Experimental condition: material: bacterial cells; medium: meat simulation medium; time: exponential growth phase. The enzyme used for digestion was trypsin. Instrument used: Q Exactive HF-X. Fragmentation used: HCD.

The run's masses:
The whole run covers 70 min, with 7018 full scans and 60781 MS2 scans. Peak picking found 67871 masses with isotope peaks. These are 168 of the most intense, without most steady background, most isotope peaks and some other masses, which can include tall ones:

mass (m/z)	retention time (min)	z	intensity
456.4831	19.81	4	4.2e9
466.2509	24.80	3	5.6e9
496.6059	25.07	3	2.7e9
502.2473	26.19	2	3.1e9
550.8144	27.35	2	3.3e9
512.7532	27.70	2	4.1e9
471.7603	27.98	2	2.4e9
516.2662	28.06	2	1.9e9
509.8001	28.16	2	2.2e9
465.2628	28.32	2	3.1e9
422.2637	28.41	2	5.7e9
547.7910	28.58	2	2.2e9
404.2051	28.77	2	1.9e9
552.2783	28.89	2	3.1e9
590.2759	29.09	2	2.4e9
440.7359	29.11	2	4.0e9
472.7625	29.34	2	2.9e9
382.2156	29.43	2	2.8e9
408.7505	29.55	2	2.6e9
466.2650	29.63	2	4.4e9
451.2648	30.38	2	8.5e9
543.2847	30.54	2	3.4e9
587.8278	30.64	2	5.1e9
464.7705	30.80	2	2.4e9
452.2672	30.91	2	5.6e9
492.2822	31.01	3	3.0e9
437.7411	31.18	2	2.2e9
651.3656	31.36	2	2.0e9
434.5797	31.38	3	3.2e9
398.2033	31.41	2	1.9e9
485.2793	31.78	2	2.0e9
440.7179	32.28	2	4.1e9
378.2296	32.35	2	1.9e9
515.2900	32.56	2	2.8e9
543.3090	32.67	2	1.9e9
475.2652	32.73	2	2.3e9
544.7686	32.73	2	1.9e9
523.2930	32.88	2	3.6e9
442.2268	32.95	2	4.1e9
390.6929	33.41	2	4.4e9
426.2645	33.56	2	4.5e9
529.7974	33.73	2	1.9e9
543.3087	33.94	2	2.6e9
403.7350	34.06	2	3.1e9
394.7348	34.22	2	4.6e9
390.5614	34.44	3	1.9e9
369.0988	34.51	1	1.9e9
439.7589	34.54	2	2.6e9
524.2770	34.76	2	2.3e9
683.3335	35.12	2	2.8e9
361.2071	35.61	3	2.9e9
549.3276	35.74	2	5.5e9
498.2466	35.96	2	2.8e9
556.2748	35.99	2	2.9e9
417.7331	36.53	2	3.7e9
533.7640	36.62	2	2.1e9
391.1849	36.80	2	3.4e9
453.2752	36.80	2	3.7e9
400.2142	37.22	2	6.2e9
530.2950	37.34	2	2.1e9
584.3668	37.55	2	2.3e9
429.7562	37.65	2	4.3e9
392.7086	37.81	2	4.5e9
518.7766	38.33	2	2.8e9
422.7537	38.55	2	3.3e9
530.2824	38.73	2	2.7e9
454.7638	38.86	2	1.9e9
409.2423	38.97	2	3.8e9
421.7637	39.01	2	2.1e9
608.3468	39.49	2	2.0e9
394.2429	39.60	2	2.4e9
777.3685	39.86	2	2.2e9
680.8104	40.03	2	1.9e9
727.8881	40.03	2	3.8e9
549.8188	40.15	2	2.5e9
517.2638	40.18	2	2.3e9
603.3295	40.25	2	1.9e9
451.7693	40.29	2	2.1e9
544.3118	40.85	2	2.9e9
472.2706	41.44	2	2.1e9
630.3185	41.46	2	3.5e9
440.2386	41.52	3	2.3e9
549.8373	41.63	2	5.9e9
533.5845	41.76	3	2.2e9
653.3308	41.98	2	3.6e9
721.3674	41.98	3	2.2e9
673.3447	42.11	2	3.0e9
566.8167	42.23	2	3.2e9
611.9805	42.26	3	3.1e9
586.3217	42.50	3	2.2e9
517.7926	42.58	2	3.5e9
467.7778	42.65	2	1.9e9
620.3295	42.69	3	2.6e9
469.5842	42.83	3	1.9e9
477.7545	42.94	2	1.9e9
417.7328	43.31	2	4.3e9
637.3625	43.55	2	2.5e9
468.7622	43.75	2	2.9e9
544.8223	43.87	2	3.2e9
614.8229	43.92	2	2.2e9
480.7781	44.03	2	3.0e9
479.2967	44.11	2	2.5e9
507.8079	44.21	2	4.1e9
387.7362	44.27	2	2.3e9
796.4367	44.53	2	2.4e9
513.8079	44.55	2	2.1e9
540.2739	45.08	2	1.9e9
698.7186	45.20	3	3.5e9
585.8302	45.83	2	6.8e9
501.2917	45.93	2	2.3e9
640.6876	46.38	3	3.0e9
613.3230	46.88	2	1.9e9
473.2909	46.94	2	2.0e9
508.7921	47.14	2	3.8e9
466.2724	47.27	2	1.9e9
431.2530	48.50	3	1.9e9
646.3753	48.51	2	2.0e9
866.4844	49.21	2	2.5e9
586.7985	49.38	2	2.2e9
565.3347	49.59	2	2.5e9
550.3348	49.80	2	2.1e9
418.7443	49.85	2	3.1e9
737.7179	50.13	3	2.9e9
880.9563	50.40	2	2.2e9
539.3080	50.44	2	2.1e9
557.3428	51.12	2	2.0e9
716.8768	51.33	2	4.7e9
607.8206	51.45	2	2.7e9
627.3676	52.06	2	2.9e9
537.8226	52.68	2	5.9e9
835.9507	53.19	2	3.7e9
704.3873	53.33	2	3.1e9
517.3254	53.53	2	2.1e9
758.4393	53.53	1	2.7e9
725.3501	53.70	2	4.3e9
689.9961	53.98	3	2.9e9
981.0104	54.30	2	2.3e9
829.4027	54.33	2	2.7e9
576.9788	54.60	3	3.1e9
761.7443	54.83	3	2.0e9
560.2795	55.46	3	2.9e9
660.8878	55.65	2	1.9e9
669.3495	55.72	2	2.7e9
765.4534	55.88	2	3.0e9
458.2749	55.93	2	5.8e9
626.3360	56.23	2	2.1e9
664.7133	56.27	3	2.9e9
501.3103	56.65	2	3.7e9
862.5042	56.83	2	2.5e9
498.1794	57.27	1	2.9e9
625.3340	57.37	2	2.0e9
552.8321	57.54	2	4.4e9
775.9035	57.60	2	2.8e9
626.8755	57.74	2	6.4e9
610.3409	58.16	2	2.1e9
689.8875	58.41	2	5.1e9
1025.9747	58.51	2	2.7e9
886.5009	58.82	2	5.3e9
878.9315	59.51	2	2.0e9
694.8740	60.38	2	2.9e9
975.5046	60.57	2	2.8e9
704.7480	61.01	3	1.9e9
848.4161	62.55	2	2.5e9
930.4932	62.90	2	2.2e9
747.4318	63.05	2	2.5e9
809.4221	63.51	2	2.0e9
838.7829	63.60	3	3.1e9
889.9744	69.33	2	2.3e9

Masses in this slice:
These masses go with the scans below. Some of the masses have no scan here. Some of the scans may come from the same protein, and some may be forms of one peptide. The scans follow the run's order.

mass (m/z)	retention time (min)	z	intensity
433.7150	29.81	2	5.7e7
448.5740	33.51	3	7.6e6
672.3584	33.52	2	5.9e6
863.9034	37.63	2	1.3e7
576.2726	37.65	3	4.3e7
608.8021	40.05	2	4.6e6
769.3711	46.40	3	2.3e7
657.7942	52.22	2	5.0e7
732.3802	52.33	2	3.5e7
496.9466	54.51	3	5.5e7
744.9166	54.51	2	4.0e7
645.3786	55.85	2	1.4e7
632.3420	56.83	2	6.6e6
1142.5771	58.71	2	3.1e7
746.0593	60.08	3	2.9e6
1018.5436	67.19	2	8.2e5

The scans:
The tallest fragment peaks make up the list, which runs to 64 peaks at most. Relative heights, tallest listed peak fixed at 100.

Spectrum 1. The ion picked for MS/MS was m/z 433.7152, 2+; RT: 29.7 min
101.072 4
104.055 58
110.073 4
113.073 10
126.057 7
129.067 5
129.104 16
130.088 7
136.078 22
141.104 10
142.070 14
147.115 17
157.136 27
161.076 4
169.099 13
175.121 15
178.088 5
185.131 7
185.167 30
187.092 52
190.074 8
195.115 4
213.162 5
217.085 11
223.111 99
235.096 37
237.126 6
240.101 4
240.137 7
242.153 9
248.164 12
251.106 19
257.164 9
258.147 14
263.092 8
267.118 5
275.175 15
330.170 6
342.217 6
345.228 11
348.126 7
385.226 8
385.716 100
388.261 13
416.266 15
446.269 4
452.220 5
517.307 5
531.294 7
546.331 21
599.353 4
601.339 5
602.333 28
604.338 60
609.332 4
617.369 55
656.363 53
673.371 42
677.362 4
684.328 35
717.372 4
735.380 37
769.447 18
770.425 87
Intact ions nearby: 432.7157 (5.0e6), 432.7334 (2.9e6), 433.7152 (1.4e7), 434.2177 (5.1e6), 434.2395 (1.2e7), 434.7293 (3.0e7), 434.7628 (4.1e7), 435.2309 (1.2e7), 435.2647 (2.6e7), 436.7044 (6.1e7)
Putative IDs: {"MMSELQK": 0.99}
Source protein: a variant or close relative of Deoxyadenosine kinase / Deoxyguanosine kinase (C122C_0436, A0A9Q3T044)
Peak labels: Q immonium 101.072, M immonium 104.055, y1-H2O 129.104, y1-NH3 130.088, y1 147.115, a2 235.096, y2-H2O 257.164, y2-NH3 258.147, b2 263.092, y2 275.175, SEL internal 330.170, MSE internal 348.126, y3 388.261, y4 517.307, y5 604.338, y6-H2O 717.372, y6 735.380

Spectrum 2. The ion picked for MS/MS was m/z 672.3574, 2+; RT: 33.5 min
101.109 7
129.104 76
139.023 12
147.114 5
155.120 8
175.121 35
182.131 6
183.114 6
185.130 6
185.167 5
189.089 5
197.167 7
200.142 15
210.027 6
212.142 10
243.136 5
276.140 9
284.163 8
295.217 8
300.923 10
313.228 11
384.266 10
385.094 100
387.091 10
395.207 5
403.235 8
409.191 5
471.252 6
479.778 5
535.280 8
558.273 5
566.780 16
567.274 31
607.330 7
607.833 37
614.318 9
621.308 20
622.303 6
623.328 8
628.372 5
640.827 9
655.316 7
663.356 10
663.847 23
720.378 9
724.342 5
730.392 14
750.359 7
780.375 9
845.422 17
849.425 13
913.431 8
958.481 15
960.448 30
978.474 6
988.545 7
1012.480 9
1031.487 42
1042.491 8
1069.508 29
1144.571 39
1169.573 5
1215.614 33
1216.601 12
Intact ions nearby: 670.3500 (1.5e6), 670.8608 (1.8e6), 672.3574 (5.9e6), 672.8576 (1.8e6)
Putative IDs: {"KALADDNNVLDR": 0.99}
Source protein: Deoxyadenosine kinase / Deoxyguanosine kinase (C122C_0436, A0A9Q3T044)
Peak labels: a1 101.109, y1 175.121, b2-H2O 182.131, b2-NH3 183.114, b2 200.142, b3-H2O 295.217, b3 313.228, b4 384.266, y3 403.235, b6 614.318, precursor-H2O²⁺ 663.356, precursor-NH3²⁺ 663.847, y6 730.392, y7 845.422, y8 960.448, y9 1031.487, y10 1144.571, y11 1215.614

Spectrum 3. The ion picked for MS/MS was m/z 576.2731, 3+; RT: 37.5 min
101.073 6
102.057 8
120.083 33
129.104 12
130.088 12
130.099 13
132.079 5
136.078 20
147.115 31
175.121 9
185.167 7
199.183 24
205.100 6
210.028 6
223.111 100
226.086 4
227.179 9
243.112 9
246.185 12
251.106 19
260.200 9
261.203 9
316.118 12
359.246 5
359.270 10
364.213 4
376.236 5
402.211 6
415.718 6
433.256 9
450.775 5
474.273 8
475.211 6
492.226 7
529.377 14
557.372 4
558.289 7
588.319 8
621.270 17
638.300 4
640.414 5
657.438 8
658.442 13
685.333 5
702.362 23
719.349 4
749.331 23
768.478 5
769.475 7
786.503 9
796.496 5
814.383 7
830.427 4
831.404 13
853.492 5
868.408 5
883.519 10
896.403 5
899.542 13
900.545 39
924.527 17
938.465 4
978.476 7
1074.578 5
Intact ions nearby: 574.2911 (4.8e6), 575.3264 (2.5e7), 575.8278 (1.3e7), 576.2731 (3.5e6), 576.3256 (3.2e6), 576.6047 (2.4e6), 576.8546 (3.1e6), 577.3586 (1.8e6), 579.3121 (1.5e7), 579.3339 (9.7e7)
Putative IDs: {"GRDYEQFENNDALR": 0.99}
Source protein: Deoxyadenosine kinase / Deoxyguanosine kinase (C122C_0436, A0A9Q3T044)
Peak labels: Q immonium 101.073, E immonium 102.057, F immonium 120.083, Y immonium 136.078, y1 175.121, y3 359.246, y4 474.273, b4 492.226, y5 588.319, b5 621.270, y6-NH3 685.333, y6 702.362, b6 749.331, y7-NH3 814.383, y7 831.404, a7 868.408, b7 896.403, y8 978.476
Probable co-eluting peptide: SYNQQGILVK, 2+, precursor 575.33. Ions: y1 147.115, y2 246.185, b2 251.106, y3 359.270, y5 529.377, y6 657.438, y8 899.542

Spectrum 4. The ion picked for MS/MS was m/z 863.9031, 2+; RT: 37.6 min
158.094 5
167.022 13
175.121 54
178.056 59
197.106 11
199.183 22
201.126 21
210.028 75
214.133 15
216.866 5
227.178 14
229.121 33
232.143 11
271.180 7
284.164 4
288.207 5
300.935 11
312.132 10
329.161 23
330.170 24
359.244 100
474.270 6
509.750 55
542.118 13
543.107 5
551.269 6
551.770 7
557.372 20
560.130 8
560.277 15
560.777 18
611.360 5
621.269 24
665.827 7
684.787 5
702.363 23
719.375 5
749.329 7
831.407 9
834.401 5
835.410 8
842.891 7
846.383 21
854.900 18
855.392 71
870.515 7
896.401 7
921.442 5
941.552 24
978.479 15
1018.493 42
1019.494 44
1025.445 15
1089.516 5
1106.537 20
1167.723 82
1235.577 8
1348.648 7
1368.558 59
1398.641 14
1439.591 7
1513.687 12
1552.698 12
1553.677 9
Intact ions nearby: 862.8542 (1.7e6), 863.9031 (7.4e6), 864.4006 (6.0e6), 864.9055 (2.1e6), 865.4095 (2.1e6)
Same neutral mass as scan 3, in a different charge state and at about the same time. Recurring here: that scan's b6, b7, y1, y3, y4, y6, y7 and y8.
Putative IDs: {"GRDYEQFENNDALR": 0.99}
Source protein: Deoxyadenosine kinase / Deoxyguanosine kinase (C122C_0436, A0A9Q3T044)
Peak labels: y1-NH3 158.094, y1 175.121, b2-NH3 197.106, b2 214.133, y2-NH3 271.180, y2 288.207, b3-NH3 312.132, b3 329.161, y3 359.244, y4 474.270, b5 621.269, b11²⁺ 684.787, y6 702.363, b6 749.329, y7 831.407, precursor-H2O²⁺ 854.900, precursor-NH3²⁺ 855.392, b7 896.401, y8 978.479, b8 1025.445, y9-NH3 1089.516, y9 1106.537, y10 1235.577, b11 1368.558, y11 1398.641, b12 1439.591, y12 1513.687, b13 1552.698

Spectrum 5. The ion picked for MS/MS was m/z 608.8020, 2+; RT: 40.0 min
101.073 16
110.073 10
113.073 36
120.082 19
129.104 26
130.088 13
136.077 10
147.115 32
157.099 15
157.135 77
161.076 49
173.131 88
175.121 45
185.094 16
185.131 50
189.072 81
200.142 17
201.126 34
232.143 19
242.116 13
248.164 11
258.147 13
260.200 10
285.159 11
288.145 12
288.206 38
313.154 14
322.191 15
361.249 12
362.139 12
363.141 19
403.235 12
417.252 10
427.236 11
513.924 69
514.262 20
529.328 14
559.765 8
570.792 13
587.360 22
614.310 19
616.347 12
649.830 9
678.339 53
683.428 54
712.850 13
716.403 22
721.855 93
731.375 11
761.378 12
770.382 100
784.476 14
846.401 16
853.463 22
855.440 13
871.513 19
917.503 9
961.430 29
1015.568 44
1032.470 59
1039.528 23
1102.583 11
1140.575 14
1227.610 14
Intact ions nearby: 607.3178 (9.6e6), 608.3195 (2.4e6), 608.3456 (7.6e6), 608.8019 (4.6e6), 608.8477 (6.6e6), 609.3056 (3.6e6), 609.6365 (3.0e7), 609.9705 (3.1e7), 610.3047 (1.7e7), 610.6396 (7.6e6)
Putative IDs: {"ALADDN(deam)NVLDR": 0.95}
Source protein: Deoxyadenosine kinase / Deoxyguanosine kinase (C122C_0436, A0A9Q3T044)
Peak labels: a2 157.135, y1 175.121, b2 185.131, y3 403.235, y5 616.347, y6 731.375, y7 846.401, y8 961.430, y9 1032.470

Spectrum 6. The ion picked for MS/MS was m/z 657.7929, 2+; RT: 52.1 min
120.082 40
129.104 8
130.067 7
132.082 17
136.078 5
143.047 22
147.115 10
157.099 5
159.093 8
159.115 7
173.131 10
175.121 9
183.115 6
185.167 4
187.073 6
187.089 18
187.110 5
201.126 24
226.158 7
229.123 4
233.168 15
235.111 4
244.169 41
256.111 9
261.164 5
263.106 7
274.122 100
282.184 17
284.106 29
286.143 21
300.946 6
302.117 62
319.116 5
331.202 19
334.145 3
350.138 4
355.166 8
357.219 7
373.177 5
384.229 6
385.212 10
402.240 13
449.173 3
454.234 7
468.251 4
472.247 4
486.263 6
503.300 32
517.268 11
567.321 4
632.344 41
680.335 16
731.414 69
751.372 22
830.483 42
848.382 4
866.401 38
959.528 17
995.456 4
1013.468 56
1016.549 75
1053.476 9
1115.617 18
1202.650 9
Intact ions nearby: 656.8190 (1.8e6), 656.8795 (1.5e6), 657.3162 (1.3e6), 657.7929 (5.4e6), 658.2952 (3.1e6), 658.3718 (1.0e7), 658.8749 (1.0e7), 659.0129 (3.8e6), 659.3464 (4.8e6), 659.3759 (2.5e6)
Putative IDs: {"DWFDAYDASPK": 0.99}
Source protein: Deoxyadenosine kinase / Deoxyguanosine kinase (C122C_0436, A0A9Q3T044)
Peak labels: F immonium 120.082, y1-H2O 129.104, Y immonium 136.078, y1 147.115, W immonium 159.093, DA internal 187.073, y2-H2O 226.158, AY internal 235.111, y2 244.169, FD internal 263.106, a2 274.122, b2-H2O 284.106, b2 302.117, y3 331.202, FDA internal 334.145, DAY internal 350.138, y4-H2O 384.229, y4-NH3 385.212, y4 402.240, y5 517.268, y6 680.335, y7 751.372, y8-H2O 848.382, y8 866.401, y9-H2O 995.456, y9 1013.468
Probable co-eluting peptide: LSVGEVVEGTVAR, 2+, precursor 658.37. Ions: y1 175.121, b2 201.126, b4 357.219, b5 486.263, y5 503.300, y6 632.344, y7 731.414, y8 830.483, y9 959.528, y10 1016.549, y11 1115.617, y12 1202.650

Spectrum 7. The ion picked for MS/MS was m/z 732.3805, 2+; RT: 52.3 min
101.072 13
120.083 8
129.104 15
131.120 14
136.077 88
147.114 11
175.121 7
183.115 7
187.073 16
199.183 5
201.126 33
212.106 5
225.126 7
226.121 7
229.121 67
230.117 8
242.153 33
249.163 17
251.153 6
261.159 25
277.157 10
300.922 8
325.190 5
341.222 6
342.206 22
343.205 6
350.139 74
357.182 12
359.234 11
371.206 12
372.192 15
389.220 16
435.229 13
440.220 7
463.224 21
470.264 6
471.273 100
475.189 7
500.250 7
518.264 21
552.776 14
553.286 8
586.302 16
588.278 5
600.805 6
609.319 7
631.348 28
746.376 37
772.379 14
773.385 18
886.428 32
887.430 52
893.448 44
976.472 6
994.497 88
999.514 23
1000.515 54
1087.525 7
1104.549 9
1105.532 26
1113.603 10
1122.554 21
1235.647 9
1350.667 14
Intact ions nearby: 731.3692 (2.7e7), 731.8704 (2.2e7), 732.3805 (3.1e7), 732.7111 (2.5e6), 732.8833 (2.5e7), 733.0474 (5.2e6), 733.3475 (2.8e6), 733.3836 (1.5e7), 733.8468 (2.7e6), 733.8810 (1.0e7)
Putative IDs: {"IDLQTFDLEQNK": 0.99}
Source protein: Deoxyadenosine kinase / Deoxyguanosine kinase (C122C_0436, A0A9Q3T044)
Peak labels: Q immonium 101.072, F immonium 120.083, y1-H2O 129.104, y1 147.114, a2 201.126, QT-H2O internal 212.106, b2 229.121, QT internal 230.117, LQ internal 242.153, y2 261.159, LQT-H2O internal 325.190, b3 342.206, LQT internal 343.205, DLQ internal 357.182, y3-H2O 371.206, y3-NH3 372.192, y3 389.220, b4 470.264, y4-H2O 500.250, y4 518.264, y9-H2O²⁺ 552.776, y10-H2O²⁺ 609.319, y5 631.348, y6 746.376, y7 893.448, y8 994.497, y9-H2O 1104.549, y9-NH3 1105.532, y9 1122.554, y10 1235.647, y11 1350.667
Probable co-eluting peptide: GEYIINWDPQAR, 2+, precursor 731.37. Ions: y1 175.121, b2 187.073, b3 350.139, b4 463.224, y4 471.273, y5 586.302, y6 772.379, y7 886.428, y8 999.514

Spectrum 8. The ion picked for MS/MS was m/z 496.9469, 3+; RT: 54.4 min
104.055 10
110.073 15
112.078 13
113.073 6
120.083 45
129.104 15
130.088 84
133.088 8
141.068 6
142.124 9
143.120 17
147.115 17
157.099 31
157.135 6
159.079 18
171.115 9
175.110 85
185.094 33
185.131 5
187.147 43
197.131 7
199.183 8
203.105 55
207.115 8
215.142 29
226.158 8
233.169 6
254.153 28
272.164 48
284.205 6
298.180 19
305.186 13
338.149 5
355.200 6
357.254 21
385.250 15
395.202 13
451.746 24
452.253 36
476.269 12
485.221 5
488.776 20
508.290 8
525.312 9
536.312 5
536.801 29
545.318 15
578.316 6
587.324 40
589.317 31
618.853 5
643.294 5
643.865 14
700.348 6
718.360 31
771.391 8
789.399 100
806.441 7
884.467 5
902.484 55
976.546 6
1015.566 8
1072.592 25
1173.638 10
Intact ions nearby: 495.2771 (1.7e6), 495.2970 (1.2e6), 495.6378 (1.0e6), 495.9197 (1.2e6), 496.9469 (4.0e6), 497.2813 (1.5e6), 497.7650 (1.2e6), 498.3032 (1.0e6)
Putative IDs: {"TTLTGLIAEHFGTK": 0.99}
Source protein: Deoxyadenosine kinase / Deoxyguanosine kinase (C122C_0436, A0A9Q3T044)
Peak labels: H immonium 110.073, F immonium 120.083, y1-H2O 129.104, y1-NH3 130.088, TG-H2O internal 141.068, GL-CO internal 143.120, y1 147.115, IA-CO internal 157.135, TG internal 159.079, GL internal 171.115, a2 175.110, b2-H2O 185.094, IA internal 185.131, TL-CO internal 187.147, TL-H2O internal 197.131, b2 203.105, TL internal 215.142, LTG-H2O internal 254.153, LTG internal 272.164, b3-H2O 298.180, y3 305.186, AEH internal 338.149, LTGL internal 385.250, y7²⁺ 395.202, y8²⁺ 451.746, y4 452.253, AEHF internal 485.221, y9²⁺ 508.290, y10²⁺ 536.801, y11-H2O²⁺ 578.316, y11²⁺ 587.324, y5 589.317, y12²⁺ 643.865, y6-H2O 700.348, y6 718.360, y7-H2O 771.391, y7 789.399, y8-H2O 884.467, y8 902.484, y9 1015.566, y10 1072.592, y11 1173.638

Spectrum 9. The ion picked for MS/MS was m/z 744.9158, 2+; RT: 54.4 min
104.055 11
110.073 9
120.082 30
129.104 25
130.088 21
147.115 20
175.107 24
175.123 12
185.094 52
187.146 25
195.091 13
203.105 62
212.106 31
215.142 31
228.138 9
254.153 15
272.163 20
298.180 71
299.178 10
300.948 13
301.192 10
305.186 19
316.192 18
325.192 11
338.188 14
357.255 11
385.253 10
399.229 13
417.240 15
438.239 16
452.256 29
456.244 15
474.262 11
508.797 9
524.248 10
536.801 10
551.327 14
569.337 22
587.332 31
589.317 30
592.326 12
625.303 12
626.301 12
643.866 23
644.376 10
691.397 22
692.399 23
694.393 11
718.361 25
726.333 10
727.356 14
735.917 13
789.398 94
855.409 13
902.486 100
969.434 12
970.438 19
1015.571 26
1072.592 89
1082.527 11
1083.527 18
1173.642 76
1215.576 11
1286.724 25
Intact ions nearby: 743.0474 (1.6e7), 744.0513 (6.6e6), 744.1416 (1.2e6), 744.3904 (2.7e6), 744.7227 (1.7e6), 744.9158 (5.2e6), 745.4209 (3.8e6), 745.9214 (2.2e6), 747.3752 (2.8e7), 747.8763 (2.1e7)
The same neutral mass as scan 8, at another charge and at about the same time. Recurring here: scan 8's y6, y7, y8, y9, y10, y10²⁺, y11 and y12²⁺.
Putative IDs: {"TTLTGLIAEHFGTK": 0.99}
Source protein: Deoxyadenosine kinase / Deoxyguanosine kinase (C122C_0436, A0A9Q3T044)
Peak labels: H immonium 110.073, F immonium 120.082, y1-H2O 129.104, y1-NH3 130.088, y1 147.115, a2 175.107, b2-H2O 185.094, TL-CO internal 187.146, b2 203.105, TL internal 215.142, LTG-H2O internal 254.153, LTG internal 272.163, b3-H2O 298.180, y3 305.186, b3 316.192, b4-H2O 399.229, b4 417.240, y4 452.256, b5 474.262, y10²⁺ 536.801, b6-H2O 569.337, y5 589.317, y12²⁺ 643.866, y13²⁺ 694.393, y6 718.361, precursor-H2O²⁺ 735.917, y7 789.398, y8 902.486, y9 1015.571, y10 1072.592, y11 1173.642, y12 1286.724
Probable co-eluting peptide: GHIGLNVPNIMLDQTTGEYR, 3+, precursor 743.38. Ions: y1 175.123, b2 195.091, y2 338.188, b6 592.326, y5 625.303, b7 691.397, y8 969.434, y9 1082.527

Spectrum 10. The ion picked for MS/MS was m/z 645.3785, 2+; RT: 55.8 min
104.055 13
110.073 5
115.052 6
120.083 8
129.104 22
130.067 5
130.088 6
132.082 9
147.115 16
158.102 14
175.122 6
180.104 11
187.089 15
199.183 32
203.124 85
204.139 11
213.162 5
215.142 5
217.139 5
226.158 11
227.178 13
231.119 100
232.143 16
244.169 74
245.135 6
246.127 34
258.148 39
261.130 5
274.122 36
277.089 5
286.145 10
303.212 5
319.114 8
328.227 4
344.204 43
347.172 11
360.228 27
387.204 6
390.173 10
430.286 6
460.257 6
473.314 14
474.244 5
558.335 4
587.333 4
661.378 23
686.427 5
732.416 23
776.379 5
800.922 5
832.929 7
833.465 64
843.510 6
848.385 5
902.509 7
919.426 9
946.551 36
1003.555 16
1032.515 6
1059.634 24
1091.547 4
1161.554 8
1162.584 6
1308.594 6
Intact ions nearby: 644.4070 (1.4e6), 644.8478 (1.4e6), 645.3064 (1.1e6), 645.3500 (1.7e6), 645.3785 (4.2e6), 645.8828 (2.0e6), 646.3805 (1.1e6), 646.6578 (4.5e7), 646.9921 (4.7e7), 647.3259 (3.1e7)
Putative IDs: {"MVIITAGMIGVGK": 0.99}
Source protein: Deoxyadenosine kinase / Deoxyguanosine kinase (C122C_0436, A0A9Q3T044)
Peak labels: M immonium 104.055, y1-H2O 129.104, y1-NH3 130.088, y1 147.115, II-CO internal 199.183, a2 203.124, y2 204.139, VI internal 213.162, IT internal 215.142, MI-CO internal 217.139, II internal 227.178, b2 231.119, MI internal 245.135, IIT internal 328.227, b3 344.204, y4 360.228, y5 473.314, b5 558.335, y6-NH3 587.333, y7 661.378, y8 732.416, y9 833.465, y10 946.551, y11 1059.634

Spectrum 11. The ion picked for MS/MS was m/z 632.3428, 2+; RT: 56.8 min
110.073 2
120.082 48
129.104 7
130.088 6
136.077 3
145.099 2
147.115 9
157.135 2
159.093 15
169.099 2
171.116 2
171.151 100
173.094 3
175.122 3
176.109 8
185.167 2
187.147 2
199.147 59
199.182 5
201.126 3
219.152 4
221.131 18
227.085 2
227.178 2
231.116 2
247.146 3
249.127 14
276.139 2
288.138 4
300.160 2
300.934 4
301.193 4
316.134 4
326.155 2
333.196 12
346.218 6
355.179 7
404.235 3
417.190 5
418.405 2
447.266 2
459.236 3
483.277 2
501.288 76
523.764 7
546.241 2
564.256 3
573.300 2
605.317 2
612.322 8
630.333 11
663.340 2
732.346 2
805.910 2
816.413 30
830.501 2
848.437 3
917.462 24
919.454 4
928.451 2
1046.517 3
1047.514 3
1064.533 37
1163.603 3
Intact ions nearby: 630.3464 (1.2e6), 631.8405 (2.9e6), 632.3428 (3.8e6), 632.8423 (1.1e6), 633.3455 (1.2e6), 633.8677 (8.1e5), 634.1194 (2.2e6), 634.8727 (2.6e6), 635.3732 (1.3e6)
Putative IDs: {"VVFTWEPAWK with an M+1 precursor": 0.99}
Source protein: Metal-sulfur cluster assembly factor (KIJ07_01730, A0ABS7V1A0)
Peak labels: F immonium 120.082, y1-H2O 129.104, y1-NH3 130.088, y1 147.115, W immonium 159.093, PA internal 169.099, a2 171.151, b2 199.147, VF-CO internal 219.152, FT-CO internal 221.131, FT-H2O internal 231.116, VF internal 247.146, FT internal 249.127, TW internal 288.138, WE internal 316.134, y2 333.196, b3 346.218, PAW internal 355.179, y3 404.235, b4 447.266, y7²⁺ 459.236, y4-H2O 483.277, y4 501.288, y8-H2O²⁺ 523.764, FTWE internal 564.256, y9-H2O²⁺ 573.300, y5-H2O 612.322, y5 630.333, y6 816.413, y7 917.462, y8-H2O 1046.517, y8-NH3 1047.514, y8 1064.533, y9 1163.603

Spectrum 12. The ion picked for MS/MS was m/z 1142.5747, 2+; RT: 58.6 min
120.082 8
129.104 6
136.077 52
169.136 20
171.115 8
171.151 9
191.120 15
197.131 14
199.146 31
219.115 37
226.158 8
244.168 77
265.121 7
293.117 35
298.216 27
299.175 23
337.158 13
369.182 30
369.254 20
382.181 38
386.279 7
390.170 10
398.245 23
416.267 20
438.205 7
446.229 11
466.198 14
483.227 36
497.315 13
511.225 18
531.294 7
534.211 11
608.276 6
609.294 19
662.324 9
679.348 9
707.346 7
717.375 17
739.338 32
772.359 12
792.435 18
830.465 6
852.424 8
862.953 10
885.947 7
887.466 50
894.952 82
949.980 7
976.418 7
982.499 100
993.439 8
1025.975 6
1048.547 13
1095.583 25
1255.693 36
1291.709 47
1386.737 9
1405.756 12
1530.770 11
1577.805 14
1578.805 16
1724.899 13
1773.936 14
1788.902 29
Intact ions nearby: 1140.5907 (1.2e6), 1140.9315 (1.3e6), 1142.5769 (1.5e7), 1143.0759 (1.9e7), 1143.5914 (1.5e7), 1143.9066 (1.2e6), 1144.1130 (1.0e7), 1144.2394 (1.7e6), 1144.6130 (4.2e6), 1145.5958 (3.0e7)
Putative IDs: {"AFYEPVGDNPVLPLYYSDPK": 0.99}
Source protein: Deoxyadenosine kinase / Deoxyguanosine kinase (C122C_0436, A0A9Q3T044)
Peak labels: F immonium 120.082, y1-H2O 129.104, Y immonium 136.077, PV-CO internal 169.136, a2 191.120, PV internal 197.131, b2 219.115, y2-H2O 226.158, y2 244.168, YE-CO internal 265.121, YE internal 293.117, PVGD internal 369.182, b3 382.181, YEP internal 390.170, y4 446.229, a4 483.227, b4 511.225, b5 608.276, y5 609.294, a6 679.348, b6 707.346, PLYYSD internal 739.338, y6 772.359, y16²⁺ 887.466, b9-NH3 976.418, y8 982.499, b9 993.439, y9 1095.583, y11 1291.709, y12 1405.756, y14 1577.805, y14 M+1 1578.805, y16 1773.936
Probable co-eluting peptide: VVVAQPGTM(ox)MPSGALIWDGALR, 2+, precursor 1143.11. Ions: b2 199.146, b3 298.216, b4 369.254, y4 416.267, b5 497.315, y5 531.294, y6 717.375, y7 830.465, y12 1255.693, y13 1386.737, y17 1788.902

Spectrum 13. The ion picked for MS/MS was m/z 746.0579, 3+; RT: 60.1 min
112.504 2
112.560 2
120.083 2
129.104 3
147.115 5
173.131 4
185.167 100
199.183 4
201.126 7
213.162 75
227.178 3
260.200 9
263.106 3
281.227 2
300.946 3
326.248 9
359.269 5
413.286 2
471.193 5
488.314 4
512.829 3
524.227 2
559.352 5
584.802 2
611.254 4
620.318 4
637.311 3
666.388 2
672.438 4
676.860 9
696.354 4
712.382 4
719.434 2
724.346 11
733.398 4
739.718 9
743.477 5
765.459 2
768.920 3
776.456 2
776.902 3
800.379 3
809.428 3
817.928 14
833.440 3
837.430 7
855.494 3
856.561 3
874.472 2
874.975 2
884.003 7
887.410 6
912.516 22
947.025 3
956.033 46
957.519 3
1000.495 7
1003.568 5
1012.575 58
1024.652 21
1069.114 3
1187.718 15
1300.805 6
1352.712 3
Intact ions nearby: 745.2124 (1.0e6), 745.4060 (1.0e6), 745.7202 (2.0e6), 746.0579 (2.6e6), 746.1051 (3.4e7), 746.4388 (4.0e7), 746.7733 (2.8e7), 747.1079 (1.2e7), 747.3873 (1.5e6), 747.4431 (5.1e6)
Putative IDs: {"AQQREASLALGDVGTSRYWK": 0.40}
Source protein: Uncharacterized protein (CNY62_02565, A0A291BW15, Brochothrix thermosphacta), if the peptide is right
Peak labels: y1-H2O 129.104, y1 147.115, y10²⁺ 584.802, y12²⁺ 676.860, y13²⁺ 733.398, y14²⁺ 776.902, y12 1352.712
Probable co-eluting peptide: VILSGGGTGGHIYPALALAEVIK, 3+, precursor 746.10. Ions: b2 213.162, y2 260.200, b3 326.248, y3 359.269, y4 488.314, y5 559.352, y6 672.438, y7 743.477, y8 856.561, y10 1024.652, y11 1187.718, y12 1300.805

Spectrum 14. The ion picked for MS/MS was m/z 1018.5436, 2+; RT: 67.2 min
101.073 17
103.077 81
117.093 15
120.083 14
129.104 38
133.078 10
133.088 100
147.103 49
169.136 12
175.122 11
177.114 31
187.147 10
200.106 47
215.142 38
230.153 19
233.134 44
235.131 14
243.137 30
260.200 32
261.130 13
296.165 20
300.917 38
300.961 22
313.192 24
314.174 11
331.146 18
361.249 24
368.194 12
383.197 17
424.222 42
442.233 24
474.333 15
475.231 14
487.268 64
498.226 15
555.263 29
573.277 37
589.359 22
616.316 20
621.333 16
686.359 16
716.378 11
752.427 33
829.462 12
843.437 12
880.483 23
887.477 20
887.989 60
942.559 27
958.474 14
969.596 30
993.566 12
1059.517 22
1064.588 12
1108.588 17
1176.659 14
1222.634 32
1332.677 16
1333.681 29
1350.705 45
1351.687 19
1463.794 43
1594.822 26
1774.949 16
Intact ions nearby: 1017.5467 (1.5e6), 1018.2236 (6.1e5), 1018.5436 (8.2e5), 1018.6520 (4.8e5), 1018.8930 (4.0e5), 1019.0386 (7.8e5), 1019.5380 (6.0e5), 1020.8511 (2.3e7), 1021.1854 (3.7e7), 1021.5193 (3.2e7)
Putative IDs: {"ELAQMIQNDIQYDLTKL": 0.90}
Source protein: Probable cell division protein WhiA (whiA, A0AB35FY62)
Peak labels: Q immonium 101.073, a2 215.142, b2 243.137, y2 260.200, b3-H2O 296.165, LAQ internal 313.192, b3 314.174, AQM internal 331.146, y3 361.249, b4-H2O 424.222, b4 442.233, y4 474.333, b5-H2O 555.263, b5 573.277, y5 589.359, b6 686.359, y6 752.427, y7 880.483, y8 993.566, y9 1108.588, y10 1222.634, y11-H2O 1332.677, y11-NH3 1333.681, y11 1350.705, y12 1463.794, y13 1594.822

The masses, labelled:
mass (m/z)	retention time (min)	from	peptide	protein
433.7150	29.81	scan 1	MMSELQK	a variant or close relative of Deoxyadenosine kinase / Deoxyguanosine kinase (A0A9Q3T044)
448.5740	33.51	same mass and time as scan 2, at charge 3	KALADDNNVLDR	Deoxyadenosine kinase / Deoxyguanosine kinase (A0A9Q3T044)
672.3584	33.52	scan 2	KALADDNNVLDR	Deoxyadenosine kinase / Deoxyguanosine kinase (A0A9Q3T044)
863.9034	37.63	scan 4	GRDYEQFENNDALR	Deoxyadenosine kinase / Deoxyguanosine kinase (A0A9Q3T044)
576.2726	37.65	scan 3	GRDYEQFENNDALR	Deoxyadenosine kinase / Deoxyguanosine kinase (A0A9Q3T044)
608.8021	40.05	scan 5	ALADDN(deam)NVLDR	Deoxyadenosine kinase / Deoxyguanosine kinase (A0A9Q3T044)
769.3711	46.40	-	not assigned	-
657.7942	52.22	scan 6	DWFDAYDASPK	Deoxyadenosine kinase / Deoxyguanosine kinase (A0A9Q3T044)
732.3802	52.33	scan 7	IDLQTFDLEQNK	Deoxyadenosine kinase / Deoxyguanosine kinase (A0A9Q3T044)
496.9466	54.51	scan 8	TTLTGLIAEHFGTK	Deoxyadenosine kinase / Deoxyguanosine kinase (A0A9Q3T044)
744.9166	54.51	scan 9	TTLTGLIAEHFGTK	Deoxyadenosine kinase / Deoxyguanosine kinase (A0A9Q3T044)
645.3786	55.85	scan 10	MVIITAGMIGVGK	Deoxyadenosine kinase / Deoxyguanosine kinase (A0A9Q3T044)
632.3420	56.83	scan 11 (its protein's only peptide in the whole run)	VVFTWEPAWK with an M+1 precursor	Metal-sulfur cluster assembly factor (A0ABS7V1A0) (rests on one peptide)
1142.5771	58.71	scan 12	AFYEPVGDNPVLPLYYSDPK	Deoxyadenosine kinase / Deoxyguanosine kinase (A0A9Q3T044)
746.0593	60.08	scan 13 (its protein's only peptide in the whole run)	AQQREASLALGDVGTSRYWK (only a guess)	Uncharacterized protein (A0A291BW15), if the peptide is right (rests on one peptide)
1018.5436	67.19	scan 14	ELAQMIQNDIQYDLTKL	whiA

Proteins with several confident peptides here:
- Scans 1, 2, 3, 4, 5, 6, 7, 8, 9, 10 and 12: 9 peptides of Deoxyadenosine kinase / Deoxyguanosine kinase (C122C_0436, A0A9Q3T044) or of its close relatives.